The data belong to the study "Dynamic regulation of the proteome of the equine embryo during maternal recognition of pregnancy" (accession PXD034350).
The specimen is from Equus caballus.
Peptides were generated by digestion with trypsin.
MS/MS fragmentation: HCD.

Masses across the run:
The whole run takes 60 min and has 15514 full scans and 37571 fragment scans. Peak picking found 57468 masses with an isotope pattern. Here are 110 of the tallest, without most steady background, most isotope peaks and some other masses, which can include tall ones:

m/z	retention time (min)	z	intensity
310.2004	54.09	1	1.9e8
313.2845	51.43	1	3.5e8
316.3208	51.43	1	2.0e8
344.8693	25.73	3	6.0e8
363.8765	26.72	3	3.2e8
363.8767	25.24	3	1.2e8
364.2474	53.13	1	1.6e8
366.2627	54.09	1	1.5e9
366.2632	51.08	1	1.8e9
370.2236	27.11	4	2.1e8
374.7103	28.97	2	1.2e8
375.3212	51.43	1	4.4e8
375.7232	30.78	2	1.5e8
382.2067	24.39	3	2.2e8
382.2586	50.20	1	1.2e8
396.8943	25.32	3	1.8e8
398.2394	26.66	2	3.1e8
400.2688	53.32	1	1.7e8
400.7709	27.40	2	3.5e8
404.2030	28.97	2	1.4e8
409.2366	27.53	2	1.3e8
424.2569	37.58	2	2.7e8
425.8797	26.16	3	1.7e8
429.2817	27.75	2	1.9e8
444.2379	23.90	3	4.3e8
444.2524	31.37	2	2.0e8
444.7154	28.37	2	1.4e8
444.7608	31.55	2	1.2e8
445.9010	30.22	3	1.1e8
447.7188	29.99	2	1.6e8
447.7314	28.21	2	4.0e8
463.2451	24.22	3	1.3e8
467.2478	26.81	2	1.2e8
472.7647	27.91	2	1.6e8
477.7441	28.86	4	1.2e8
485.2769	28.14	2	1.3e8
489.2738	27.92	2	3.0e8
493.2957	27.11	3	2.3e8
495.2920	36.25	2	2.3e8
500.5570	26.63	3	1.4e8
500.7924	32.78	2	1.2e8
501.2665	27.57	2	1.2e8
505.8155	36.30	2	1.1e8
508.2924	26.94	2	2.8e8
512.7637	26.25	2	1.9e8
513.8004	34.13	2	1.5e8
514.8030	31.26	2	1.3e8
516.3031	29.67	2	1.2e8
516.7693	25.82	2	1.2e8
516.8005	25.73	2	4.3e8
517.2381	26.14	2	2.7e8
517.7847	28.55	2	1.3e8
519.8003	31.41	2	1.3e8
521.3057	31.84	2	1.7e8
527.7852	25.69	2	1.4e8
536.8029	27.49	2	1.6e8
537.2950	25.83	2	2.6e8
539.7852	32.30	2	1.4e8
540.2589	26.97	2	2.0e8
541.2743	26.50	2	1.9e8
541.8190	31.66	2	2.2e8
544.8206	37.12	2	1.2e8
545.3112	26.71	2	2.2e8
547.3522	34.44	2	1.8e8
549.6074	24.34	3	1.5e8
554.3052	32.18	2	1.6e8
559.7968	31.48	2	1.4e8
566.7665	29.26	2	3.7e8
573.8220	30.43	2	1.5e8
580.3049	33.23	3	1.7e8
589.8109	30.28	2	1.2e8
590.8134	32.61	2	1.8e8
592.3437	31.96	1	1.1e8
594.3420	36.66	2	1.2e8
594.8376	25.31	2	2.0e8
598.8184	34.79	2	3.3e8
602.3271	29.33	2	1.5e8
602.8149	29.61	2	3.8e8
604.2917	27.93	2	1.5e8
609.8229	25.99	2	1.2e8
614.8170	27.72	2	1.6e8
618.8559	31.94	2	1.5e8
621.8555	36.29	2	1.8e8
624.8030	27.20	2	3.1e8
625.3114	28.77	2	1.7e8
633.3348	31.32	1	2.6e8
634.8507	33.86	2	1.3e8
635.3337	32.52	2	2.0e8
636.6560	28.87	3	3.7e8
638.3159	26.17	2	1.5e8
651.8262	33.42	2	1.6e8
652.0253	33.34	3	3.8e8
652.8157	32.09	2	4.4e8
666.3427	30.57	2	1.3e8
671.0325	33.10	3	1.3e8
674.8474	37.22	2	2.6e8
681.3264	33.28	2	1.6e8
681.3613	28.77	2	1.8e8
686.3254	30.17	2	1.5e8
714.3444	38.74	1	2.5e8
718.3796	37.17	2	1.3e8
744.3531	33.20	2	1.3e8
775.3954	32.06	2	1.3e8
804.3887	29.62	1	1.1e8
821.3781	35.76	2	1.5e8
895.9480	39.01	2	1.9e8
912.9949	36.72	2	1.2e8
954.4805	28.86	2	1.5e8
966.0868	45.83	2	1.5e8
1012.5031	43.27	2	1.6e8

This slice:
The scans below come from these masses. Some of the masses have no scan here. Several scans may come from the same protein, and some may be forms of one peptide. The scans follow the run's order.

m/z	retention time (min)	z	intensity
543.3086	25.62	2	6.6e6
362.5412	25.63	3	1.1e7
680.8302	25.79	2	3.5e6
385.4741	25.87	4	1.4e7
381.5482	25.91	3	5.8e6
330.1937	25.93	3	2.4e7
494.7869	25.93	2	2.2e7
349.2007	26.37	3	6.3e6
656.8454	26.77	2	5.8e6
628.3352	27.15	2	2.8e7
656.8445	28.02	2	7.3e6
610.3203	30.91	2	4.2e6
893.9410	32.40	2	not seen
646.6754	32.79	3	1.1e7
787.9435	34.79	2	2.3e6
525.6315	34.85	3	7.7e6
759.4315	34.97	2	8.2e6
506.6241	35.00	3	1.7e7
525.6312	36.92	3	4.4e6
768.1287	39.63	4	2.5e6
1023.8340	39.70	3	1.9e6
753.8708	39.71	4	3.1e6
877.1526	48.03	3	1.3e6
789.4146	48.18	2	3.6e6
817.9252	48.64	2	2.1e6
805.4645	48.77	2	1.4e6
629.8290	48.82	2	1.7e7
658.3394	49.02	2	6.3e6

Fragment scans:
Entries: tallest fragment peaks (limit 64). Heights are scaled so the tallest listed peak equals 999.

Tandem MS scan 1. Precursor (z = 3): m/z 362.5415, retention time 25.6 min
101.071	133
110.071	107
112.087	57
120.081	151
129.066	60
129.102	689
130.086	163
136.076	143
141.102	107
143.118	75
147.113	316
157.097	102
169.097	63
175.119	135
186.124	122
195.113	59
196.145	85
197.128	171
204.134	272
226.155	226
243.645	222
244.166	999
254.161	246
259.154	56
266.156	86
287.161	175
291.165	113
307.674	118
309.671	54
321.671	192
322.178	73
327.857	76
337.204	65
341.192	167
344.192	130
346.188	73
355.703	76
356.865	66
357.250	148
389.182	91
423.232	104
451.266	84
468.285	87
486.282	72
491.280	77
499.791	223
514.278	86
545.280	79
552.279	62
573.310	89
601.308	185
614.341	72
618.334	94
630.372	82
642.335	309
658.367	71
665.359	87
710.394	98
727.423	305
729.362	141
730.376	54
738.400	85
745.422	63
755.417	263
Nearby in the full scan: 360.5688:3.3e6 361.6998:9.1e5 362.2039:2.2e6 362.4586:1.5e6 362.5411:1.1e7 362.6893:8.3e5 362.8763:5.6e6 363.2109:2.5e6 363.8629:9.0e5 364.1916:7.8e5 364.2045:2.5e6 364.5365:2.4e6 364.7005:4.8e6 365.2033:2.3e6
Labelled peaks:
101.071  immonium Q
112.087  immonium R-NH3
129.102  y1-H2O+
130.086  y1-NH3+
136.076  immonium Y
147.113  y1+
157.097  a2+
226.155  y2-H2O+
244.166  y2+
341.192  b3+
356.865  prec-NH3+++
357.250  y3+
389.182  internal PYQ
451.266  y7++
468.285  y4-NH3+
491.280  y8-NH3++
499.791  y8++
514.278  internal PRPY
545.280  internal RPYQ
573.310  a5+
601.308  b5+
642.335  internal PRPYQ
729.362  b6+
745.422  y6+
755.417  internal PRPYQL
Sequences that fit:
1. SPRPYQLPK (prob. 99%)
Source protein: Tripeptidyl-peptidase 1 (TPP1, F6TJX5)

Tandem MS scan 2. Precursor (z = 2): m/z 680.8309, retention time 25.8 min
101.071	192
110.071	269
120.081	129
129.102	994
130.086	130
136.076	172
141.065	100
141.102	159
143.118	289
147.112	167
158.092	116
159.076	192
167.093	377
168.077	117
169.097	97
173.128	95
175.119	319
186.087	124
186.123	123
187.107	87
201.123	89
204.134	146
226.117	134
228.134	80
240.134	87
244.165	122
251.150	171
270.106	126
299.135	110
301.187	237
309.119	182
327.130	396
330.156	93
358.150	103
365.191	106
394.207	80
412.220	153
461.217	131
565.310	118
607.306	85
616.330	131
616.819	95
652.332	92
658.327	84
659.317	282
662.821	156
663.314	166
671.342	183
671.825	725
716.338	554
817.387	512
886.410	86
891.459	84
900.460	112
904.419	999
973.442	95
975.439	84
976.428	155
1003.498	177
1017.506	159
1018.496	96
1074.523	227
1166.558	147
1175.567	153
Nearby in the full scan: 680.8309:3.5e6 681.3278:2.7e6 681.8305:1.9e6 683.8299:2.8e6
Labelled peaks:
101.071  a1+
129.102  y1-H2O+
130.086  y1-NH3+
141.065  internal GT-H2O
147.112  y1+
158.092  a2+
159.076  internal GT
168.077  b2-H2O+
173.128  internal LS-CO
186.087  b2+
201.123  internal LS
244.165  y2+
270.106  b3-NH3+
301.187  y3+
327.130  b4-NH3+
461.217  y4+
659.317  y6+
671.825  prec-H2O++
716.338  y7+
817.387  y8+
886.410  y9-H2O+
904.419  y9+
1017.506  y10+
1074.523  y11+
1175.567  y12+
Sequences that fit:
1. QGTGLSTGPTC[Carbamidomethyl]GPK (prob. 99%)
Source protein: Non-lysosomal glucosylceramidase (GBA2, F7D2A3)

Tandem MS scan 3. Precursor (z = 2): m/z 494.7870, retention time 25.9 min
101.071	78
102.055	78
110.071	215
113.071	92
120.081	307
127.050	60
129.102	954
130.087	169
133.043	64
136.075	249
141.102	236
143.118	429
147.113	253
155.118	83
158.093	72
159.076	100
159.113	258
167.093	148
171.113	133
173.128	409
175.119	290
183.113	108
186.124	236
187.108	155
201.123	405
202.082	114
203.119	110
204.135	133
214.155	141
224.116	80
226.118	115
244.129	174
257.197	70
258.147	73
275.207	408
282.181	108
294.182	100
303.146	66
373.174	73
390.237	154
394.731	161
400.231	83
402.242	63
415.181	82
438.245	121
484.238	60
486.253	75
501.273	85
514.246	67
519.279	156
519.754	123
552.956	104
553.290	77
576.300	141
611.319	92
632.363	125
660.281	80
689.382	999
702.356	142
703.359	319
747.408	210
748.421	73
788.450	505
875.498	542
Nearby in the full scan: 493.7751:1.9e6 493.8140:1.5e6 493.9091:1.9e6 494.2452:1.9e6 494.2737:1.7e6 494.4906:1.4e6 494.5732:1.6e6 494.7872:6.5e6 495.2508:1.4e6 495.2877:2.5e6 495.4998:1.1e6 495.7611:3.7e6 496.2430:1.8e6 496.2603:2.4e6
Labelled peaks:
102.055  immonium E
129.102  y1-H2O+
130.087  y1-NH3+
147.113  y1+
173.128  a2+
183.113  b2-H2O+
201.123  b2+
226.118  internal SVG-H2O
244.129  internal SVG
257.197  y2-H2O+
275.207  y2+
282.181  b3-H2O+
373.174  internal EDK
390.237  y3+
394.731  y7++
415.181  internal GLED
438.245  y8++
486.253  internal LEDK
501.273  y4-H2O+
519.279  y4+
632.363  y5+
689.382  y6+
788.450  y7+
Sequences that fit:
1. LSVGLEDKK (prob. 99%)
Source protein: Cystathionine gamma-lyase (CTH, A0A9L0R180)

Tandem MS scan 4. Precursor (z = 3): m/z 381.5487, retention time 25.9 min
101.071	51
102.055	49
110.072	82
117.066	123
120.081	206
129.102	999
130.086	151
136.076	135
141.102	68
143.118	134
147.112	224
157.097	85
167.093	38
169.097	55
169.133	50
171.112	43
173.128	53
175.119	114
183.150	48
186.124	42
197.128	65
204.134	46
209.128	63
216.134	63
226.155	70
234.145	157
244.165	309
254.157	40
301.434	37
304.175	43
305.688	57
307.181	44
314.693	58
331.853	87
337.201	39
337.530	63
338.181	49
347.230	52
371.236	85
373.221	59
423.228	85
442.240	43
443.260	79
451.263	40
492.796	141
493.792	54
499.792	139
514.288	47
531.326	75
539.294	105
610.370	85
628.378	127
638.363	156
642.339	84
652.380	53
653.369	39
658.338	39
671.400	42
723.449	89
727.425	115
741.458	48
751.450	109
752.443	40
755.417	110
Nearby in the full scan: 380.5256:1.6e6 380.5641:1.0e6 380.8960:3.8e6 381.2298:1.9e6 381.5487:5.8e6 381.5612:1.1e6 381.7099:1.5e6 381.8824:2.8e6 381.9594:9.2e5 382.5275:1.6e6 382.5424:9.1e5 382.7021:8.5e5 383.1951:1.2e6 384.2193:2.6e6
Compared with scan 1, this peptide measures about 57.02 Da heavier. Shared peaks include scan 1's y1+, y2+, y7++ and y8++. Shifted by that mass: scan 1's b5+ to 658.338.
Labelled peaks:
101.071  immonium Q
117.066  a1+
129.102  y1-H2O+
130.086  y1-NH3+
136.076  immonium Y
147.112  y1+
226.155  y2-H2O+
244.165  y2+
373.221  y6++
451.263  y7++
499.792  y8++
658.338  b5+
Sequences that fit:
1. [Carbamidomethyl]-SPRPYQLPK (prob. 85%)
2. something else (prob. 15%)
Source protein: Tripeptidyl-peptidase 1 (TPP1, F6TJX5)

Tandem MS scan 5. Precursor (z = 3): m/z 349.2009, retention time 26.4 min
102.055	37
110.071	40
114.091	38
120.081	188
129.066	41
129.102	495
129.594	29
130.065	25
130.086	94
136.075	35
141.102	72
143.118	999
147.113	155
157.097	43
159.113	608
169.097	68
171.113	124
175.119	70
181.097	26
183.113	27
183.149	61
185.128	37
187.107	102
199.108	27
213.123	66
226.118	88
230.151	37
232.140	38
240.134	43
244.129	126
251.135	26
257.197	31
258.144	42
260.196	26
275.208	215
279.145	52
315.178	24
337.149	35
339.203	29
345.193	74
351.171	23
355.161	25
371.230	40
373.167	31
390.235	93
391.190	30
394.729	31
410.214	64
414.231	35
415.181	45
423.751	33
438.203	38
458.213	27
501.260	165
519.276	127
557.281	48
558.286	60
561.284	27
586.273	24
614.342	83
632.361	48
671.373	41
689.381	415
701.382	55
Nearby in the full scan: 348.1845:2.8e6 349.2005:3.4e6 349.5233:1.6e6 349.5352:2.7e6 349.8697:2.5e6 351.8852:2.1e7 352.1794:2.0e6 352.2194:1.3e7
Relative to scan 3, this peptide measures about 57.02 Da heavier. Recurring here: that scan's y1+, y2+, y3+, y4+, y5+, y6+ and y7++. Moved by the same mass: that scan's b2+ to 258.144.
Labelled peaks:
102.055  immonium E
129.102  y1-H2O+
129.594  y2-NH3++
130.086  y1-NH3+
143.118  a1+
147.113  y1+
157.097  internal VG
171.113  b1+
187.107  y3-NH3++
230.151  a2+
240.134  b2-H2O+
244.129  internal DK
251.135  y4-H2O++
257.197  y2-H2O+
258.144  b2+
275.208  y2+
339.203  b3-H2O+
345.193  y6++
390.235  y3+
394.729  y7++
414.231  b4+
415.181  internal GLED
519.276  y4+
632.361  y5+
671.373  y6-H2O+
689.381  y6+
Sequences that fit:
1. [Carbamidomethyl]-LSVGLEDKK (prob. 90%)
Source protein: Cystathionine gamma-lyase (CTH, A0A9L0R180)

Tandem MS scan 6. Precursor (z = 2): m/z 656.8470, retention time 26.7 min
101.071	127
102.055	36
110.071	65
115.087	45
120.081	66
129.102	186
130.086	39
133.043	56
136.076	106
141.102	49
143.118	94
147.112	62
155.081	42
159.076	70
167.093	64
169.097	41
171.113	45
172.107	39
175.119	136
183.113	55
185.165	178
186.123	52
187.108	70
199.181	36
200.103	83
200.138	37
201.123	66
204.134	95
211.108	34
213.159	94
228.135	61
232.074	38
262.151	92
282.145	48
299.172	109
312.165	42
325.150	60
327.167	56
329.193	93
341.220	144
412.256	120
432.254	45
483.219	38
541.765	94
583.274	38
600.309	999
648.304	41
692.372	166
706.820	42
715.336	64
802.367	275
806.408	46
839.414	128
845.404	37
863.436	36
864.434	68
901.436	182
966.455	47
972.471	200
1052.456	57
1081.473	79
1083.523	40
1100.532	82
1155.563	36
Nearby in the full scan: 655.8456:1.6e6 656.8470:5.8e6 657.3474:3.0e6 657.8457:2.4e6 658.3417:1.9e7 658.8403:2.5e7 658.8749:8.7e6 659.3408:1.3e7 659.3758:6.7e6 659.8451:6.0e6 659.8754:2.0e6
Labelled peaks: no assignments
Sequences that fit: no reliable match

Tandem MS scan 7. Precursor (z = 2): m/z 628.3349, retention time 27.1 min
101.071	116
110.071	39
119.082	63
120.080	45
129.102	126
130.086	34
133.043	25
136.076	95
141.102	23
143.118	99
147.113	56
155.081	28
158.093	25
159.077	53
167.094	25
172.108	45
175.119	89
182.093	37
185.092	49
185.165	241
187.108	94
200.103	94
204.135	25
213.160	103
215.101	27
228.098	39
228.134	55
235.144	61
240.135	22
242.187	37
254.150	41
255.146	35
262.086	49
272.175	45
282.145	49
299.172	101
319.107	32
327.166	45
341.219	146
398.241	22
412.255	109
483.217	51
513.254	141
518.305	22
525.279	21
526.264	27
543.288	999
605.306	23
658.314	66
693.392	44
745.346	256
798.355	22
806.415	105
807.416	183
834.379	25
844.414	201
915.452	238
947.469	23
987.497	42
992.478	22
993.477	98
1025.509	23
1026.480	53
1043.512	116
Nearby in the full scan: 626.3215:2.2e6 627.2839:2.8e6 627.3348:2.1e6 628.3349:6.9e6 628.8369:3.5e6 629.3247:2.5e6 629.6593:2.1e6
Labelled peaks:
101.071  immonium Q
158.093  y1-NH3+
172.108  internal QA-CO
175.119  y1+
185.092  internal PS
185.165  a2+
187.108  internal VS
200.103  internal QA
213.160  b2+
228.134  internal VQ
255.146  y2-NH3+
299.172  internal VQA
341.219  b3+
398.241  internal VQAV
412.255  b4+
513.254  y10-H2O++
525.279  y5-H2O+
526.264  y5-NH3+
543.288  y5+
658.314  y6+
745.346  y7+
844.414  y8+
915.452  y9+
1025.509  y10-H2O+
1026.480  y10-NH3+
1043.512  y10+
Sequences that fit:
1. LVQAVSDPSSPR (prob. 99%)
Source protein: Tripeptidyl-peptidase 1 (TPP1, F6TJX5)

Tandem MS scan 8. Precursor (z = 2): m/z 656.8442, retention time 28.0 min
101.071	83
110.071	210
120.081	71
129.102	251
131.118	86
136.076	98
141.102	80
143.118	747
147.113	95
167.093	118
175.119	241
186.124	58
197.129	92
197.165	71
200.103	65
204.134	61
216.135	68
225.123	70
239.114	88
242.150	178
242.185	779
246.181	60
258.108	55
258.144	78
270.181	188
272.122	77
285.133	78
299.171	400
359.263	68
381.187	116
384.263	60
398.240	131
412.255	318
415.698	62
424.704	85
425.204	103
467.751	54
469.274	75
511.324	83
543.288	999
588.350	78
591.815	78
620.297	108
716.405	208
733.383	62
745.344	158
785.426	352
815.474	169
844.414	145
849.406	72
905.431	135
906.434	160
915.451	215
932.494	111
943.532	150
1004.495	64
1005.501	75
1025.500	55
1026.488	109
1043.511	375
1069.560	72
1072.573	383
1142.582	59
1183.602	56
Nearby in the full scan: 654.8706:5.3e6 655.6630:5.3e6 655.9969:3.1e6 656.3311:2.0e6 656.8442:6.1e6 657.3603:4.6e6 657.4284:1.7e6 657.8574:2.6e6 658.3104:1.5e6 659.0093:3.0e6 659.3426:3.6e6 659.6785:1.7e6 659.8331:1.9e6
Compared with scan 7, this peptide measures about 57.02 Da heavier. The peaks in common include that scan's y1+, y5+, y7+, y8+, y9+ and y10+. Shifted by that mass: that scan's b2+ to 270.181, b3+ to 398.240, b4+ to 469.274.
Labelled peaks:
101.071  immonium Q
143.118  a1+
175.119  y1+
200.103  internal QA
242.185  a2+
258.144  internal AVS
270.181  b2+
272.122  internal PSS
299.171  internal VQA
398.240  b3+
469.274  b4+
543.288  y5+
745.344  y7+
844.414  y8+
915.451  y9+
1025.500  y10-H2O+
1026.488  y10-NH3+
1043.511  y10+
1142.582  y11+
Sequences that fit:
1. [Carbamidomethyl]-LVQAVSDPSSPR (prob. 75%)
2. something else (prob. 25%)
Source protein: Tripeptidyl-peptidase 1 (TPP1, F6TJX5), if the peptide is right

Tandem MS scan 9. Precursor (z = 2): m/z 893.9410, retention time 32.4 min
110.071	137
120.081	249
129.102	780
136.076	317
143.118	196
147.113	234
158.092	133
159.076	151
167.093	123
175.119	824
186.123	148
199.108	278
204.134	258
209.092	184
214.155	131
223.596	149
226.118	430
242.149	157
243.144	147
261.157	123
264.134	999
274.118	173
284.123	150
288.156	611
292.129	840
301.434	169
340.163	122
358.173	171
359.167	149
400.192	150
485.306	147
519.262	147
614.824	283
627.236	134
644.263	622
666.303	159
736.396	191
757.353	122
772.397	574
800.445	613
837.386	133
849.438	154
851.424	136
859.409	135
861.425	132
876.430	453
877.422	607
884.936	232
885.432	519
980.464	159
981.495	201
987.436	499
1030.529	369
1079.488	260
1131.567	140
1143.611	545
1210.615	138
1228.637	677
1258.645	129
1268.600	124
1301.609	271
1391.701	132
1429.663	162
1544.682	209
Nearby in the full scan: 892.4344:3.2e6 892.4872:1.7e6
Labelled peaks:
158.092  y1-NH3+
175.119  y1+
400.192  b4+
519.262  y4+
627.236  b6-NH3+
644.263  b6+
757.353  b7+
772.397  y13++
800.445  y7+
884.936  prec-H2O++
885.432  prec-NH3++
987.436  b9+
1030.529  y9+
1143.611  y10+
1258.645  y11+
1268.600  b12+
Sequences that fit:
1. AGDREDITEPAIC[Carbamidomethyl]ALR (prob. 99%)
Source protein: Catenin beta 1 (CTNNB1, A0A9L0SNT2)

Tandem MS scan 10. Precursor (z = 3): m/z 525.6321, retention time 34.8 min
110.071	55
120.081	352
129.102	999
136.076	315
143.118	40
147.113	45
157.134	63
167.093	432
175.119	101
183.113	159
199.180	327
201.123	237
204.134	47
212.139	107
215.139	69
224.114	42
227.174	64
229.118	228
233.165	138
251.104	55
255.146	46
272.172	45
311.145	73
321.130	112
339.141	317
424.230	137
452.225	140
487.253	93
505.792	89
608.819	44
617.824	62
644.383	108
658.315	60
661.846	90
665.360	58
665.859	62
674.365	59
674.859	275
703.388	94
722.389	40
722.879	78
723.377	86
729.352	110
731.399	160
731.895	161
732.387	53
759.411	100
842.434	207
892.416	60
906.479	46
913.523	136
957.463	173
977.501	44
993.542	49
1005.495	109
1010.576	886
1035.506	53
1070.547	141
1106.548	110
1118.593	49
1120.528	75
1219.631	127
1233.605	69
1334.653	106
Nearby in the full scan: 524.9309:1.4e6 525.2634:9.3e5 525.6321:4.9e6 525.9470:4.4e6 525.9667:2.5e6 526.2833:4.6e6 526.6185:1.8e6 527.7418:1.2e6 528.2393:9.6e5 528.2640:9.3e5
Labelled peaks:
110.071  immonium H
120.081  immonium F
175.119  y1+
199.180  a2+
227.174  b2+
255.146  y2-NH3+
272.172  y2+
321.130  internal SGH[Carbamidomethyl]-H2O
339.141  internal SGH[Carbamidomethyl]
452.225  internal LSGH[Carbamidomethyl]
505.792  y9++
665.859  y12-H2O++
674.859  y12++
703.388  y6+
722.389  y13-H2O++
731.399  y13++
731.895  y13++ isotope
759.411  b7+
913.523  y8+
993.542  y9-NH3+
1010.576  y9+
Sequences that fit:
1. ILSGH[Carbamidomethyl]PPLGFLNPR (prob. 70%)
2. something else (prob. 30%)
Source protein: Tripeptidyl-peptidase 1 (TPP1, F6TJX5), if the peptide is right

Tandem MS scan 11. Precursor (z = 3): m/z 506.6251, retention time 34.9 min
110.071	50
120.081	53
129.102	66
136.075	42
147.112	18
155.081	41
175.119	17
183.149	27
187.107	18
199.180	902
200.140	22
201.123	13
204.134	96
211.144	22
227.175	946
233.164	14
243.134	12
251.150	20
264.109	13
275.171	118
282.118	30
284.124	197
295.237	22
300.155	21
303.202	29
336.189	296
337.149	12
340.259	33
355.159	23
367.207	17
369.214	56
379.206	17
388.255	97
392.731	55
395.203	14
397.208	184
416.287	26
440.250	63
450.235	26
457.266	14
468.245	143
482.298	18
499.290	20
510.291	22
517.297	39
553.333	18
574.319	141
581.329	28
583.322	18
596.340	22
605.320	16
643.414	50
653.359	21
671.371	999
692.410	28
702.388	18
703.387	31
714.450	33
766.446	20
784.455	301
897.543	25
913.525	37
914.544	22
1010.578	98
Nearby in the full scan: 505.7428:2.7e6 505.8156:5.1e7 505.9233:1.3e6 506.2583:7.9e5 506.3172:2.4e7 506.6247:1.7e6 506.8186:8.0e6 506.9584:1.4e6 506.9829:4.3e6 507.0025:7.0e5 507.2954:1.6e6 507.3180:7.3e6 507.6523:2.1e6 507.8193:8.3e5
Labelled peaks:
110.071  immonium H
120.081  immonium F
175.119  y1+
199.180  a2+
227.175  b2+
264.109  internal SGH-H2O
282.118  internal SGH
395.203  internal LSGH
457.266  y8++
510.291  b10++
574.319  y10++
702.388  b7+
703.387  y6+
913.525  y8+
1010.578  y9+
Sequences that fit:
1. ILSGHPPLGFLNPR (prob. 99%)
Source protein: Tripeptidyl-peptidase 1 (TPP1, F6TJX5)
Likely interfering peptide: LLIHQSLAGGIIGVK, charge 3, m/z 506.98; its peaks: y1+ 147.112, y3+ 303.202, b3+ 340.259, y4+ 416.287, y7+ 643.414, b6+ 692.410, y8+ 714.450

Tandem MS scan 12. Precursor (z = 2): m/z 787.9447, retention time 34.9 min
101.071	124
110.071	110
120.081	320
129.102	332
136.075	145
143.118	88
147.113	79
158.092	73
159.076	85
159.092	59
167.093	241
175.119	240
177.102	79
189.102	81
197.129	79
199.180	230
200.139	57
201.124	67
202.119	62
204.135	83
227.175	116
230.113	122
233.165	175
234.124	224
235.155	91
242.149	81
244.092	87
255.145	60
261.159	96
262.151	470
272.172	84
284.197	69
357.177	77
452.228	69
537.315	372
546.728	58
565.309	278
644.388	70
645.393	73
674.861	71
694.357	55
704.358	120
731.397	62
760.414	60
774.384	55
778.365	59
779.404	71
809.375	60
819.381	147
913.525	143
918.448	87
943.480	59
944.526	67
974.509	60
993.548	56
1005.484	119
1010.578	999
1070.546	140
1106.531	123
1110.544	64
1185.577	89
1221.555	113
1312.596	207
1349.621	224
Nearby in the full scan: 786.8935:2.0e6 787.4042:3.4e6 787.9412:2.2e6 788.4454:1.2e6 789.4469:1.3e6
Labelled peaks:
110.071  immonium H
120.081  immonium F
158.092  y1-NH3+
175.119  y1+
199.180  a2+
227.175  b2+
255.145  y2-NH3+
272.172  y2+
452.228  internal LSGH[Carbamidomethyl]
537.315  a5+
565.309  b5+
674.861  y12++
731.397  y13++
913.525  y8+
993.548  y9-NH3+
1010.578  y9+
Sequences that fit:
1. ILSGH[Carbamidomethyl]PPLGFLNPR (prob. 35%)
2. something else (prob. 65%)
Source protein: Tripeptidyl-peptidase 1 (TPP1, F6TJX5), if the peptide is right

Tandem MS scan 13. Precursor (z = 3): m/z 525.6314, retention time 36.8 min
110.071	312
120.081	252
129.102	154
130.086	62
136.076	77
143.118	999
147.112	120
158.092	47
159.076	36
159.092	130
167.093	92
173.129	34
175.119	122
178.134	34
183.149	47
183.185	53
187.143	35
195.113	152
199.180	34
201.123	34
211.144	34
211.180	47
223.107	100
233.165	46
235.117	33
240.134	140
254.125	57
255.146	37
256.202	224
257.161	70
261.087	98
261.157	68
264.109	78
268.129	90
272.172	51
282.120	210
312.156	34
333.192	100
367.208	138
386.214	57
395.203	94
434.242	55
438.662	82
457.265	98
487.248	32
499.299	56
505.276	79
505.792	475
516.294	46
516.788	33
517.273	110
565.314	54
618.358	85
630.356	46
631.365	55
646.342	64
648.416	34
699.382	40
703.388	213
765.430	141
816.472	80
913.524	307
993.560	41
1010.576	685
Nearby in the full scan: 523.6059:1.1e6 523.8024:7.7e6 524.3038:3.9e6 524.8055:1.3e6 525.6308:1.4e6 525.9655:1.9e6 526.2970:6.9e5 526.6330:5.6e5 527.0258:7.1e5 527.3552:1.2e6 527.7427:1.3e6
Against scan 11, this peptide measures about 57.02 Da heavier. Recurring here: that scan's y1+, y6+, y8+, y8++ and y9+.
Labelled peaks:
110.071  immonium H
120.081  immonium F
143.118  a1+
158.092  y1-NH3+
173.129  internal LS-CO
175.119  y1+
183.149  internal PL-CO
195.113  internal PP
201.123  internal LS
211.144  internal PL
233.165  internal FL-CO
235.117  internal HP
255.146  y2-NH3+
256.202  a2+
261.157  internal FL
264.109  internal SGH-H2O
272.172  y2+
282.120  internal SGH
386.214  y3+
395.203  internal LSGH
457.265  y8++
499.299  y4+
505.792  y9++
565.314  b5+
646.342  y12++
703.388  y6+
816.472  y7+
913.524  y8+
1010.576  y9+
Sequences that fit:
1. [Carbamidomethyl]-ILSGHPPLGFLNPR (prob. 70%)
2. something else (prob. 30%)
Source protein: Tripeptidyl-peptidase 1 (TPP1, F6TJX5), if the peptide is right

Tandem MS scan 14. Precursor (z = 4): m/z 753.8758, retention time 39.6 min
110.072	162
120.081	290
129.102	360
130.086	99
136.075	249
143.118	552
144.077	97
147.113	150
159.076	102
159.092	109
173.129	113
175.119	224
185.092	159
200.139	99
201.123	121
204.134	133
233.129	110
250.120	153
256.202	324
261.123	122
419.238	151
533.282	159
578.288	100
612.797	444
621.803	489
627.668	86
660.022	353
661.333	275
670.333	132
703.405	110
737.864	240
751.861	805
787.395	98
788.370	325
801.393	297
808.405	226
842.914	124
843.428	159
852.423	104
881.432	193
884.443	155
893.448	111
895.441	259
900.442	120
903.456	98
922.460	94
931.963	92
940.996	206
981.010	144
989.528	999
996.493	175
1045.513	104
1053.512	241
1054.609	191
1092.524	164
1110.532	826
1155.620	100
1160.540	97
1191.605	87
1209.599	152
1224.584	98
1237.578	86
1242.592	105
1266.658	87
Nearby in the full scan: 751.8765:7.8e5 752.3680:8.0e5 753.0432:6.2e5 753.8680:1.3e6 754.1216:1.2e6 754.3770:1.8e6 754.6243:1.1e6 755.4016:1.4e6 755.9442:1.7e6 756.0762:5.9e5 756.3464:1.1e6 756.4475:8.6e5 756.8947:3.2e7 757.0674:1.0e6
Labelled peaks:
110.072  immonium H
120.081  immonium F
136.075  immonium Y
159.076  internal AS
173.129  internal VT-CO
175.119  y1+
185.092  internal PS
201.123  internal VT
233.129  internal PY-CO
261.123  internal PY
419.238  y3+
533.282  y4+
578.288  b10++
612.797  b11-H2O++
621.803  b11++
661.333  y5+
670.333  b12++
751.861  b13++
801.393  b14++
808.405  y6+
842.914  b15-H2O++
893.448  b16-H2O++
895.441  y7+
900.442  b7+
996.493  y8+
1053.512  y9+
1092.524  y10-H2O+
1110.532  y10+
1191.605  y11-H2O+
1209.599  y11+
1224.584  b11-H2O+
1242.592  b11+
Sequences that fit:
1. HQFRPSFPASSPYVTTVGGTSFQNPFR (prob. 99%)
Source protein: Tripeptidyl-peptidase 1 (TPP1, F6TJX5)

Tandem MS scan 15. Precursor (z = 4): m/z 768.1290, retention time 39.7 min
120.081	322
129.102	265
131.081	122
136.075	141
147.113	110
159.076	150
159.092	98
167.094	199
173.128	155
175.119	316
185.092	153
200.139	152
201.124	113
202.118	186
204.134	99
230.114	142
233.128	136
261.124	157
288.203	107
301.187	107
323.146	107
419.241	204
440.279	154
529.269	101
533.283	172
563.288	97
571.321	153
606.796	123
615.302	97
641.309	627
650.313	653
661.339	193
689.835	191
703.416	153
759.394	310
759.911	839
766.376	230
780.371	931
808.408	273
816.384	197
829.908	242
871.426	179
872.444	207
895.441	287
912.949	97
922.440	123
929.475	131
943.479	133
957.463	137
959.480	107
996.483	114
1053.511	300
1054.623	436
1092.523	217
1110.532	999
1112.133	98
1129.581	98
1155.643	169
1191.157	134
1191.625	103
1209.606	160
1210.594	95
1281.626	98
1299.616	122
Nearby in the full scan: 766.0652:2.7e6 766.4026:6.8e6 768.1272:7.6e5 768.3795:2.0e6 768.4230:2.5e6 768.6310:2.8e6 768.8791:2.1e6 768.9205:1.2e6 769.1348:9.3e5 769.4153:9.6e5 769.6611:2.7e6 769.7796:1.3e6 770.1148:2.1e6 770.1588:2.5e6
Labelled peaks:
120.081  immonium F
131.081  internal AS-CO
136.075  immonium Y
159.076  internal AS
167.094  a1+
173.128  internal VT-CO
175.119  y1+
185.092  internal PS
201.124  internal VT
233.128  internal PY-CO
261.124  internal PY
323.146  b2+
419.241  y3+
533.283  y4+
563.288  b9++
606.796  b10++
641.309  b11-H2O++
650.313  b11++
661.339  y5+
689.835  b12-H2O++
780.371  b13++
808.408  y6+
829.908  b14++
871.426  b15-H2O++
895.441  y7+
922.440  b16-NH3++
929.475  y17++
957.463  b7+
996.483  y8+
1053.511  y9+
1092.523  y10-H2O+
1110.532  y10+
1209.606  y11+
1281.626  b11-H2O+
1299.616  b11+
Sequences that fit:
1. H[Carbamidomethyl]QFRPSFPASSPYVTTVGGTSFQNPFR (prob. 45%)
2. [Carbamidomethyl]-HQFRPSFPASSPYVTTVGGTSFQNPFR (prob. 30%)
3. something else (prob. 25%)
Localization is not certain.
Source protein: Tripeptidyl-peptidase 1 (TPP1, F6TJX5), if the peptide is right

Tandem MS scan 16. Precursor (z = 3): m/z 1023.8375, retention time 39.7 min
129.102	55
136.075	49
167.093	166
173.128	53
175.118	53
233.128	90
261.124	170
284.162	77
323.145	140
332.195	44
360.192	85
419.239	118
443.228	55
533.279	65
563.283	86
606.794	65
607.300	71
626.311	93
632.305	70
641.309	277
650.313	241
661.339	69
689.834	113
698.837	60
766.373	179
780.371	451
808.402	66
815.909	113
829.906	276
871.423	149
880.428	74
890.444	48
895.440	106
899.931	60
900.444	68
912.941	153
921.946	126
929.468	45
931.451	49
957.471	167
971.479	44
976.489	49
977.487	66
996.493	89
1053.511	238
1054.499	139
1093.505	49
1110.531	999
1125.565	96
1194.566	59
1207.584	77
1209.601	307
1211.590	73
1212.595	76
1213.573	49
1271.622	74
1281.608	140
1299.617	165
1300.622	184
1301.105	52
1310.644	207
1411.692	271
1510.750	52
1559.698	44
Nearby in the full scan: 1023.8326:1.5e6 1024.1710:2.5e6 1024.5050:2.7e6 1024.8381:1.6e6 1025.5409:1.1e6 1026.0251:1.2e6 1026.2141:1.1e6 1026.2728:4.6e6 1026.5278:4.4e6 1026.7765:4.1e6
Labelled peaks:
136.075  immonium Y
167.093  a1+
175.118  y1+
233.128  internal PY-CO
261.124  internal PY
323.145  b2+
360.192  internal PYV
419.239  y3+
533.279  y4+
563.283  b9++
606.794  b10++
607.300  b10++ isotope
626.311  b4+
641.309  b11-H2O++
650.313  b11++
661.339  y5+
689.834  b12-H2O++
698.837  b12++
780.371  b13++
808.402  y6+
829.906  b14++
871.423  b15-H2O++
880.428  b15++
895.440  y7+
921.946  b16-H2O++
929.468  y17++
957.471  b7+
971.479  b17-H2O++
996.493  y8+
1053.511  y9+
1093.505  y10-NH3+
1110.531  y10+
1125.565  b9+
1194.566  b10-H2O+
1209.601  y11+
1212.595  b10+
1271.622  a11+
1281.608  b11-H2O+
1299.617  b11+
1300.622  b11+ isotope
1310.644  y12+
1411.692  y13+
1510.750  y14+
Sequences that fit:
1. [Carbamidomethyl]-HQFRPSFPASSPYVTTVGGTSFQNPFR (prob. 40%)
2. H[Carbamidomethyl]QFRPSFPASSPYVTTVGGTSFQNPFR (prob. 30%)
3. something else (prob. 30%)
Localization is not certain.
Source protein: Tripeptidyl-peptidase 1 (TPP1, F6TJX5), if the peptide is right

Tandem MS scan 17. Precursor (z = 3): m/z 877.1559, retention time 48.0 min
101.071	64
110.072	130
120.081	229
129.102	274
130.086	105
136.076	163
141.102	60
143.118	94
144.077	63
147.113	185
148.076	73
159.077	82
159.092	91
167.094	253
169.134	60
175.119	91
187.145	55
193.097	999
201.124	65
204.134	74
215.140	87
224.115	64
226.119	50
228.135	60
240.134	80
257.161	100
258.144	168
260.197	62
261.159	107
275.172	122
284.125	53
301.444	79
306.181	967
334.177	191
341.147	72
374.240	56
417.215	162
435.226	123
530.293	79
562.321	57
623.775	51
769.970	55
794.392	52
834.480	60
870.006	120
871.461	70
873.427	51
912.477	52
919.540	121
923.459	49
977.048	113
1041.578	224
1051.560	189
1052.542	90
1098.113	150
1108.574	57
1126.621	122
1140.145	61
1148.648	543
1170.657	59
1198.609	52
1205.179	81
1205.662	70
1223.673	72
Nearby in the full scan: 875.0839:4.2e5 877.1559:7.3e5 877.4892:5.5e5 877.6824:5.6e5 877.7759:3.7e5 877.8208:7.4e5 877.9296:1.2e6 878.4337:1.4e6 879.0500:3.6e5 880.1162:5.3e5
Labelled peaks:
101.071  immonium Q
129.102  y1-H2O+
130.086  y1-NH3+
136.076  immonium Y
147.113  y1+
187.145  internal LT-CO
193.097  a1+
201.124  internal LS
215.140  internal LT
228.135  internal VQ
257.161  y2-H2O+
258.144  y2-NH3+
275.172  y2+
306.181  a2+
334.177  b2+
374.240  y3+
417.215  b3-H2O+
435.226  b3+
530.293  b4-H2O+
562.321  y5+
769.970  y14++
834.480  y15++
870.006  y16++
873.427  b7-H2O+
919.540  y17++
977.048  y18++
1041.578  y19++
1098.113  y20++
1140.145  y21-NH3++
1148.648  y21++
1170.657  y11+
1205.179  y22++
Sequences that fit:
1. [Carbamidomethyl]-YLTLEDVAELVRPSPLTLSTVQK (prob. 70%)
2. something else (prob. 30%)
Source protein: Tripeptidyl-peptidase 1 (TPP1, F6TJX5), if the peptide is right

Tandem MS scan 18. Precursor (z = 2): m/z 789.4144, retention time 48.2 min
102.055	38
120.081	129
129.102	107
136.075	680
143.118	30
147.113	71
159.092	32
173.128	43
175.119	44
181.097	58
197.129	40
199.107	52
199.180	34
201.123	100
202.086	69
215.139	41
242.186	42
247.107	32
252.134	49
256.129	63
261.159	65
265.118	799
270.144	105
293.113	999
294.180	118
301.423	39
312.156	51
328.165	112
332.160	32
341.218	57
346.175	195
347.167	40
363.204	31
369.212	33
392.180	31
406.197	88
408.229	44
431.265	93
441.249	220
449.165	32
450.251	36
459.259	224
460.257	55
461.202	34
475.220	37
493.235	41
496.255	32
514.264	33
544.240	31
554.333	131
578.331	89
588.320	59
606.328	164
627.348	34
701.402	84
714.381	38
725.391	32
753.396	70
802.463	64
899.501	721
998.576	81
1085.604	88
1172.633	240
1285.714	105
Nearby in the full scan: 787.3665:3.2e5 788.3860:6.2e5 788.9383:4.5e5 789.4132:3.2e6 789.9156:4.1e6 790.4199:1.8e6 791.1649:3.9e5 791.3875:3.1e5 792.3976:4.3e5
Labelled peaks:
102.055  immonium E
120.081  immonium F
129.102  y1-H2O+
136.075  immonium Y
147.113  y1+
173.128  internal IS-CO
181.097  internal PT-H2O
197.129  internal VP
199.107  internal PT
201.123  internal IS
261.159  internal FL
265.118  a2+
293.113  b2+
294.180  y2+
328.165  internal PTF-H2O
346.175  internal PTF
406.197  b3+
408.229  internal FLF
441.249  y3+
450.251  y7++
459.259  internal PTFL
475.220  b4-H2O+
554.333  y4+
606.328  internal PTFLF
701.402  y5+
753.396  internal PTFLFF
899.501  y7+
998.576  y8+
1085.604  y9+
1172.633  y10+
1285.714  y11+
Sequences that fit:
1. YEISSVPTFLFFK (prob. 99%)
Source protein: Glutaredoxin 3 (GLRX3, A0A9L0TUL0)

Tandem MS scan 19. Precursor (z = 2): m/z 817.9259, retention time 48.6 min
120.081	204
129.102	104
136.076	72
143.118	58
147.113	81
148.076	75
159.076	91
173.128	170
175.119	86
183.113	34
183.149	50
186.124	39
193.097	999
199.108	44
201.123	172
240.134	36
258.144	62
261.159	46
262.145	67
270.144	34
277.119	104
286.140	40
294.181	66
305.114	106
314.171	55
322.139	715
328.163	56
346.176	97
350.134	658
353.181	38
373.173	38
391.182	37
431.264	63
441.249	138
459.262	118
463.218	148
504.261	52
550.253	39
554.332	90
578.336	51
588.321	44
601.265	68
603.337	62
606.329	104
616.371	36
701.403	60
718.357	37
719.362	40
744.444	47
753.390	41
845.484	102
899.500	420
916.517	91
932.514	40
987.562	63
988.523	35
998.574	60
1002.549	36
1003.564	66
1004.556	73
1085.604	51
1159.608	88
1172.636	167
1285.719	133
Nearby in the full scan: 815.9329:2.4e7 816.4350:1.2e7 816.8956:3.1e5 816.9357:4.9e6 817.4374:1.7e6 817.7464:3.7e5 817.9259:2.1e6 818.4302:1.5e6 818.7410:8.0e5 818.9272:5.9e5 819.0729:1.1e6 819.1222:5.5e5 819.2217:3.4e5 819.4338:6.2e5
Relative to scan 18, this peptide measures about 57.02 Da heavier. Shared peaks include scan 18's y3+, y4+, y5+, y7+, y8+, y9+, y10+ and y11+. Moved by the same mass: scan 18's b2+ to 350.134, b3+ to 463.218.
Labelled peaks:
120.081  immonium F
129.102  y1-H2O+
136.076  immonium Y
147.113  y1+
173.128  internal IS-CO
183.113  internal IS-H2O
193.097  a1+
199.108  internal PT
201.123  internal IS
261.159  internal FL
294.181  y2+
322.139  a2+
328.163  internal PTF-H2O
346.176  internal PTF
350.134  b2+
441.249  y3+
459.262  internal PTFL
463.218  b3+
550.253  b4+
554.332  y4+
606.329  internal PTFLF
701.403  y5+
899.500  y7+
998.574  y8+
1085.604  y9+
1172.636  y10+
1285.719  y11+
Sequences that fit:
1. [Carbamidomethyl]-YEISSVPTFLFFK (prob. 55%)
2. YE[Carbamidomethyl]ISSVPTFLFFK (prob. 20%)
3. something else (prob. 25%)
Localization is not certain.
Source protein: Glutaredoxin 3 (GLRX3, A0A9L0TUL0), if the peptide is right

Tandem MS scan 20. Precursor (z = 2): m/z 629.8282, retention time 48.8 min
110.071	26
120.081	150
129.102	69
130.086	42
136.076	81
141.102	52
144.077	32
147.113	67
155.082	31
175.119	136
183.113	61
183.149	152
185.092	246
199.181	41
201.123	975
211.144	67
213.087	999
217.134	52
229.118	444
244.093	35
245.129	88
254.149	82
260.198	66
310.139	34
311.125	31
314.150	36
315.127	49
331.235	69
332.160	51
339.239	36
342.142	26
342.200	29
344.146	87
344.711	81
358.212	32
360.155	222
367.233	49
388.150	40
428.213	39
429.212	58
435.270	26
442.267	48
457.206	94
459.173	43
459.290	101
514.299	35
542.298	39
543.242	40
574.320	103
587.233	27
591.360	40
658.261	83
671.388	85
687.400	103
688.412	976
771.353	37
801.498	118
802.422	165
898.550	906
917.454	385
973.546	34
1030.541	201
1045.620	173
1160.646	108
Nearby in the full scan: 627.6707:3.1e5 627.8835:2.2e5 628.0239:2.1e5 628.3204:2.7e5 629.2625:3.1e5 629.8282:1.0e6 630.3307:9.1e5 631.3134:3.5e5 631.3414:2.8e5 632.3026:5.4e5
Labelled peaks:
129.102  y1-H2O+
130.086  y1-NH3+
147.113  y1+
201.123  a2+
229.118  b2+
260.198  y2+
315.127  internal DQA
331.235  y3+
342.200  b3+
344.146  internal LDD
428.213  internal LDQA
442.267  y4-NH3+
459.173  internal DDLD
459.290  y4+
574.320  y5+
687.400  y6+
802.422  y7+
917.454  y8+
1030.541  y9+
Sequences that fit:
1. DLLDDLDQALK (prob. 99%)
Source protein: Cystathionine gamma-lyase (CTH, A0A9L0R180)

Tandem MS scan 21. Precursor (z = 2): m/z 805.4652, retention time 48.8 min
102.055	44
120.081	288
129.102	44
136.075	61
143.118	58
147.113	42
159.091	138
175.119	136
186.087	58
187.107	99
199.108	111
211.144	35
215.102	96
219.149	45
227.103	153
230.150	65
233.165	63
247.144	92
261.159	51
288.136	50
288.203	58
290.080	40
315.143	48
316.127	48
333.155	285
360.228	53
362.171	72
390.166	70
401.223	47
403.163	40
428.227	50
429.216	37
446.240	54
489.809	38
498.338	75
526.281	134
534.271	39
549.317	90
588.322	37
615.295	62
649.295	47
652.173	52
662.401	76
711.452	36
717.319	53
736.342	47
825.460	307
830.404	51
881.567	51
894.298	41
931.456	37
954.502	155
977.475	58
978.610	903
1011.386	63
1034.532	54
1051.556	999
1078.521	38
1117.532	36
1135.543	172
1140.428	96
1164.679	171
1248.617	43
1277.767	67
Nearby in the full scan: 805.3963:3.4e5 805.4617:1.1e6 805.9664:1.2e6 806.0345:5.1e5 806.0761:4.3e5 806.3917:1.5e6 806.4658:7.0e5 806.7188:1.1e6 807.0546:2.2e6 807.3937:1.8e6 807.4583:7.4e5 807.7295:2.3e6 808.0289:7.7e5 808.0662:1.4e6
Labelled peaks:
120.081  immonium F
159.091  immonium W
175.119  y1+
186.087  b2+
288.203  y2+
315.143  b3-H2O+
316.127  b3-NH3+
333.155  b3+
428.227  b4-H2O+
429.216  b4-NH3+
446.240  b4+
489.809  y9++
498.338  y4+
615.295  b5-NH3+
711.452  y6+
978.610  y9+
1164.679  y10+
1277.767  y11+
Sequences that fit:
1. QGFLWPGLNVPLLR (prob. 99%)
Source protein: Small ribosomal subunit protein uS5m (MRPS5, F6TA96)

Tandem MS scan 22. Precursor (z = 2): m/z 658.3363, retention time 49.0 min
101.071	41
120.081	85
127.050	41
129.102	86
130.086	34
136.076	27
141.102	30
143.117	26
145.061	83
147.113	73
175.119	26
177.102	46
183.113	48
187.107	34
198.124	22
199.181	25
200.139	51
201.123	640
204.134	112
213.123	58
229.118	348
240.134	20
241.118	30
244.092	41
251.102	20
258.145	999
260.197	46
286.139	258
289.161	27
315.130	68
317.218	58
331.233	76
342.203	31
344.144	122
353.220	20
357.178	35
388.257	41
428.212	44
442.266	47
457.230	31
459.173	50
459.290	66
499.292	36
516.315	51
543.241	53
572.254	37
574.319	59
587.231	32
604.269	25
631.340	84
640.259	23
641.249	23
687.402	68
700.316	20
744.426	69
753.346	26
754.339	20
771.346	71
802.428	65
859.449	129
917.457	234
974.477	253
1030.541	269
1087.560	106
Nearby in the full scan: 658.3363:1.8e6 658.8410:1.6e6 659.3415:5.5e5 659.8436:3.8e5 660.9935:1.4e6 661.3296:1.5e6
Relative to scan 20, the neutral mass is about 57.02 Da heavier. Recurring here: that scan's b2+, b3+, y1+, y2+, y3+ and y4+. Moved by the same mass: that scan's y5+ to 631.340, y6+ to 744.426, y7+ to 859.449, y8+ to 974.477, y9+ to 1087.560.
Labelled peaks:
101.071  immonium Q
129.102  y1-H2O+
130.086  y1-NH3+
147.113  y1+
201.123  a2+
229.118  b2+
260.197  y2+
331.233  y3+
342.203  b3+
344.144  internal LDD
442.266  y4-NH3+
457.230  b4+
459.290  y4+
572.254  b5+
631.340  y5+
744.426  y6+
859.449  y7+
974.477  y8+
1087.560  y9+
Sequences that fit:
1. DLLDDLD[Carbamidomethyl]QALK (prob. 60%)
2. DLLDD[Carbamidomethyl]LDQALK (prob. 10%)
3. something else (prob. 30%)
Localization is not certain.
Source protein: Cystathionine gamma-lyase (CTH, A0A9L0R180), if the peptide is right

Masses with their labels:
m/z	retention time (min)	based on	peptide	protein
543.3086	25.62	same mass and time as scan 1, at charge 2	SPRPYQLPK	TPP1
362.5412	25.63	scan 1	SPRPYQLPK	TPP1
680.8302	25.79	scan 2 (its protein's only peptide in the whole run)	QGTGLSTGPTC[Carbamidomethyl]GPK	GBA2 (rests on one peptide)
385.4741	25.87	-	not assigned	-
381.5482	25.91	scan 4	[Carbamidomethyl]-SPRPYQLPK	TPP1
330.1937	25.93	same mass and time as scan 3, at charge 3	LSVGLEDKK	CTH
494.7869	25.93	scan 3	LSVGLEDKK	CTH
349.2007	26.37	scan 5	[Carbamidomethyl]-LSVGLEDKK	CTH
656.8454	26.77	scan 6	not assigned	-
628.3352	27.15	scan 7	LVQAVSDPSSPR	TPP1
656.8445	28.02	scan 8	[Carbamidomethyl]-LVQAVSDPSSPR (uncertain)	TPP1, if the peptide is right
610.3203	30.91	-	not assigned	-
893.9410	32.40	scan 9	AGDREDITEPAIC[Carbamidomethyl]ALR	CTNNB1
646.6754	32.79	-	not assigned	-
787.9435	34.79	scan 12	ILSGH[Carbamidomethyl]PPLGFLNPR (only a guess)	TPP1, if the peptide is right
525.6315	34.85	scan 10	ILSGH[Carbamidomethyl]PPLGFLNPR (uncertain)	TPP1, if the peptide is right
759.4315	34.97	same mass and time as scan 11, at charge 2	ILSGHPPLGFLNPR	TPP1
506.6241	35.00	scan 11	ILSGHPPLGFLNPR	TPP1
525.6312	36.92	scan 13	[Carbamidomethyl]-ILSGHPPLGFLNPR (uncertain)	TPP1, if the peptide is right
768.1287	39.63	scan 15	H[Carbamidomethyl]QFRPSFPASSPYVTTVGGTSFQNPFR (only a guess)	TPP1, if the peptide is right
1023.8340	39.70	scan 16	[Carbamidomethyl]-HQFRPSFPASSPYVTTVGGTSFQNPFR (only a guess)	TPP1, if the peptide is right
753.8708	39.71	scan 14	HQFRPSFPASSPYVTTVGGTSFQNPFR	TPP1
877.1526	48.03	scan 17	[Carbamidomethyl]-YLTLEDVAELVRPSPLTLSTVQK (uncertain)	TPP1, if the peptide is right
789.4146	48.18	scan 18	YEISSVPTFLFFK	GLRX3
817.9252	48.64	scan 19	[Carbamidomethyl]-YEISSVPTFLFFK (uncertain)	GLRX3, if the peptide is right
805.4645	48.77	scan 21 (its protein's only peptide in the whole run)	QGFLWPGLNVPLLR	MRPS5 (rests on one peptide)
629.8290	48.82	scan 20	DLLDDLDQALK	CTH
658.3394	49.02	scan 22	DLLDDLD[Carbamidomethyl]QALK (uncertain)	CTH, if the peptide is right

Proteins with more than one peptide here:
- Scans 1, 4, 7, 11 and 14: 4 peptides of Tripeptidyl-peptidase 1 (TPP1, F6TJX5). These scans cover residues 85-96, 174-182, 397-423 and 518-531 of its 588 residues. Scans 8, 10, 12, 13, 15, 16 and 17 may belong here too.
- Scans 3, 5 and 20: 2 peptides of Cystathionine gamma-lyase (CTH, A0A9L0R180). These scans cover residues 403-422 of its 432 residues. Scan 22 may belong here too.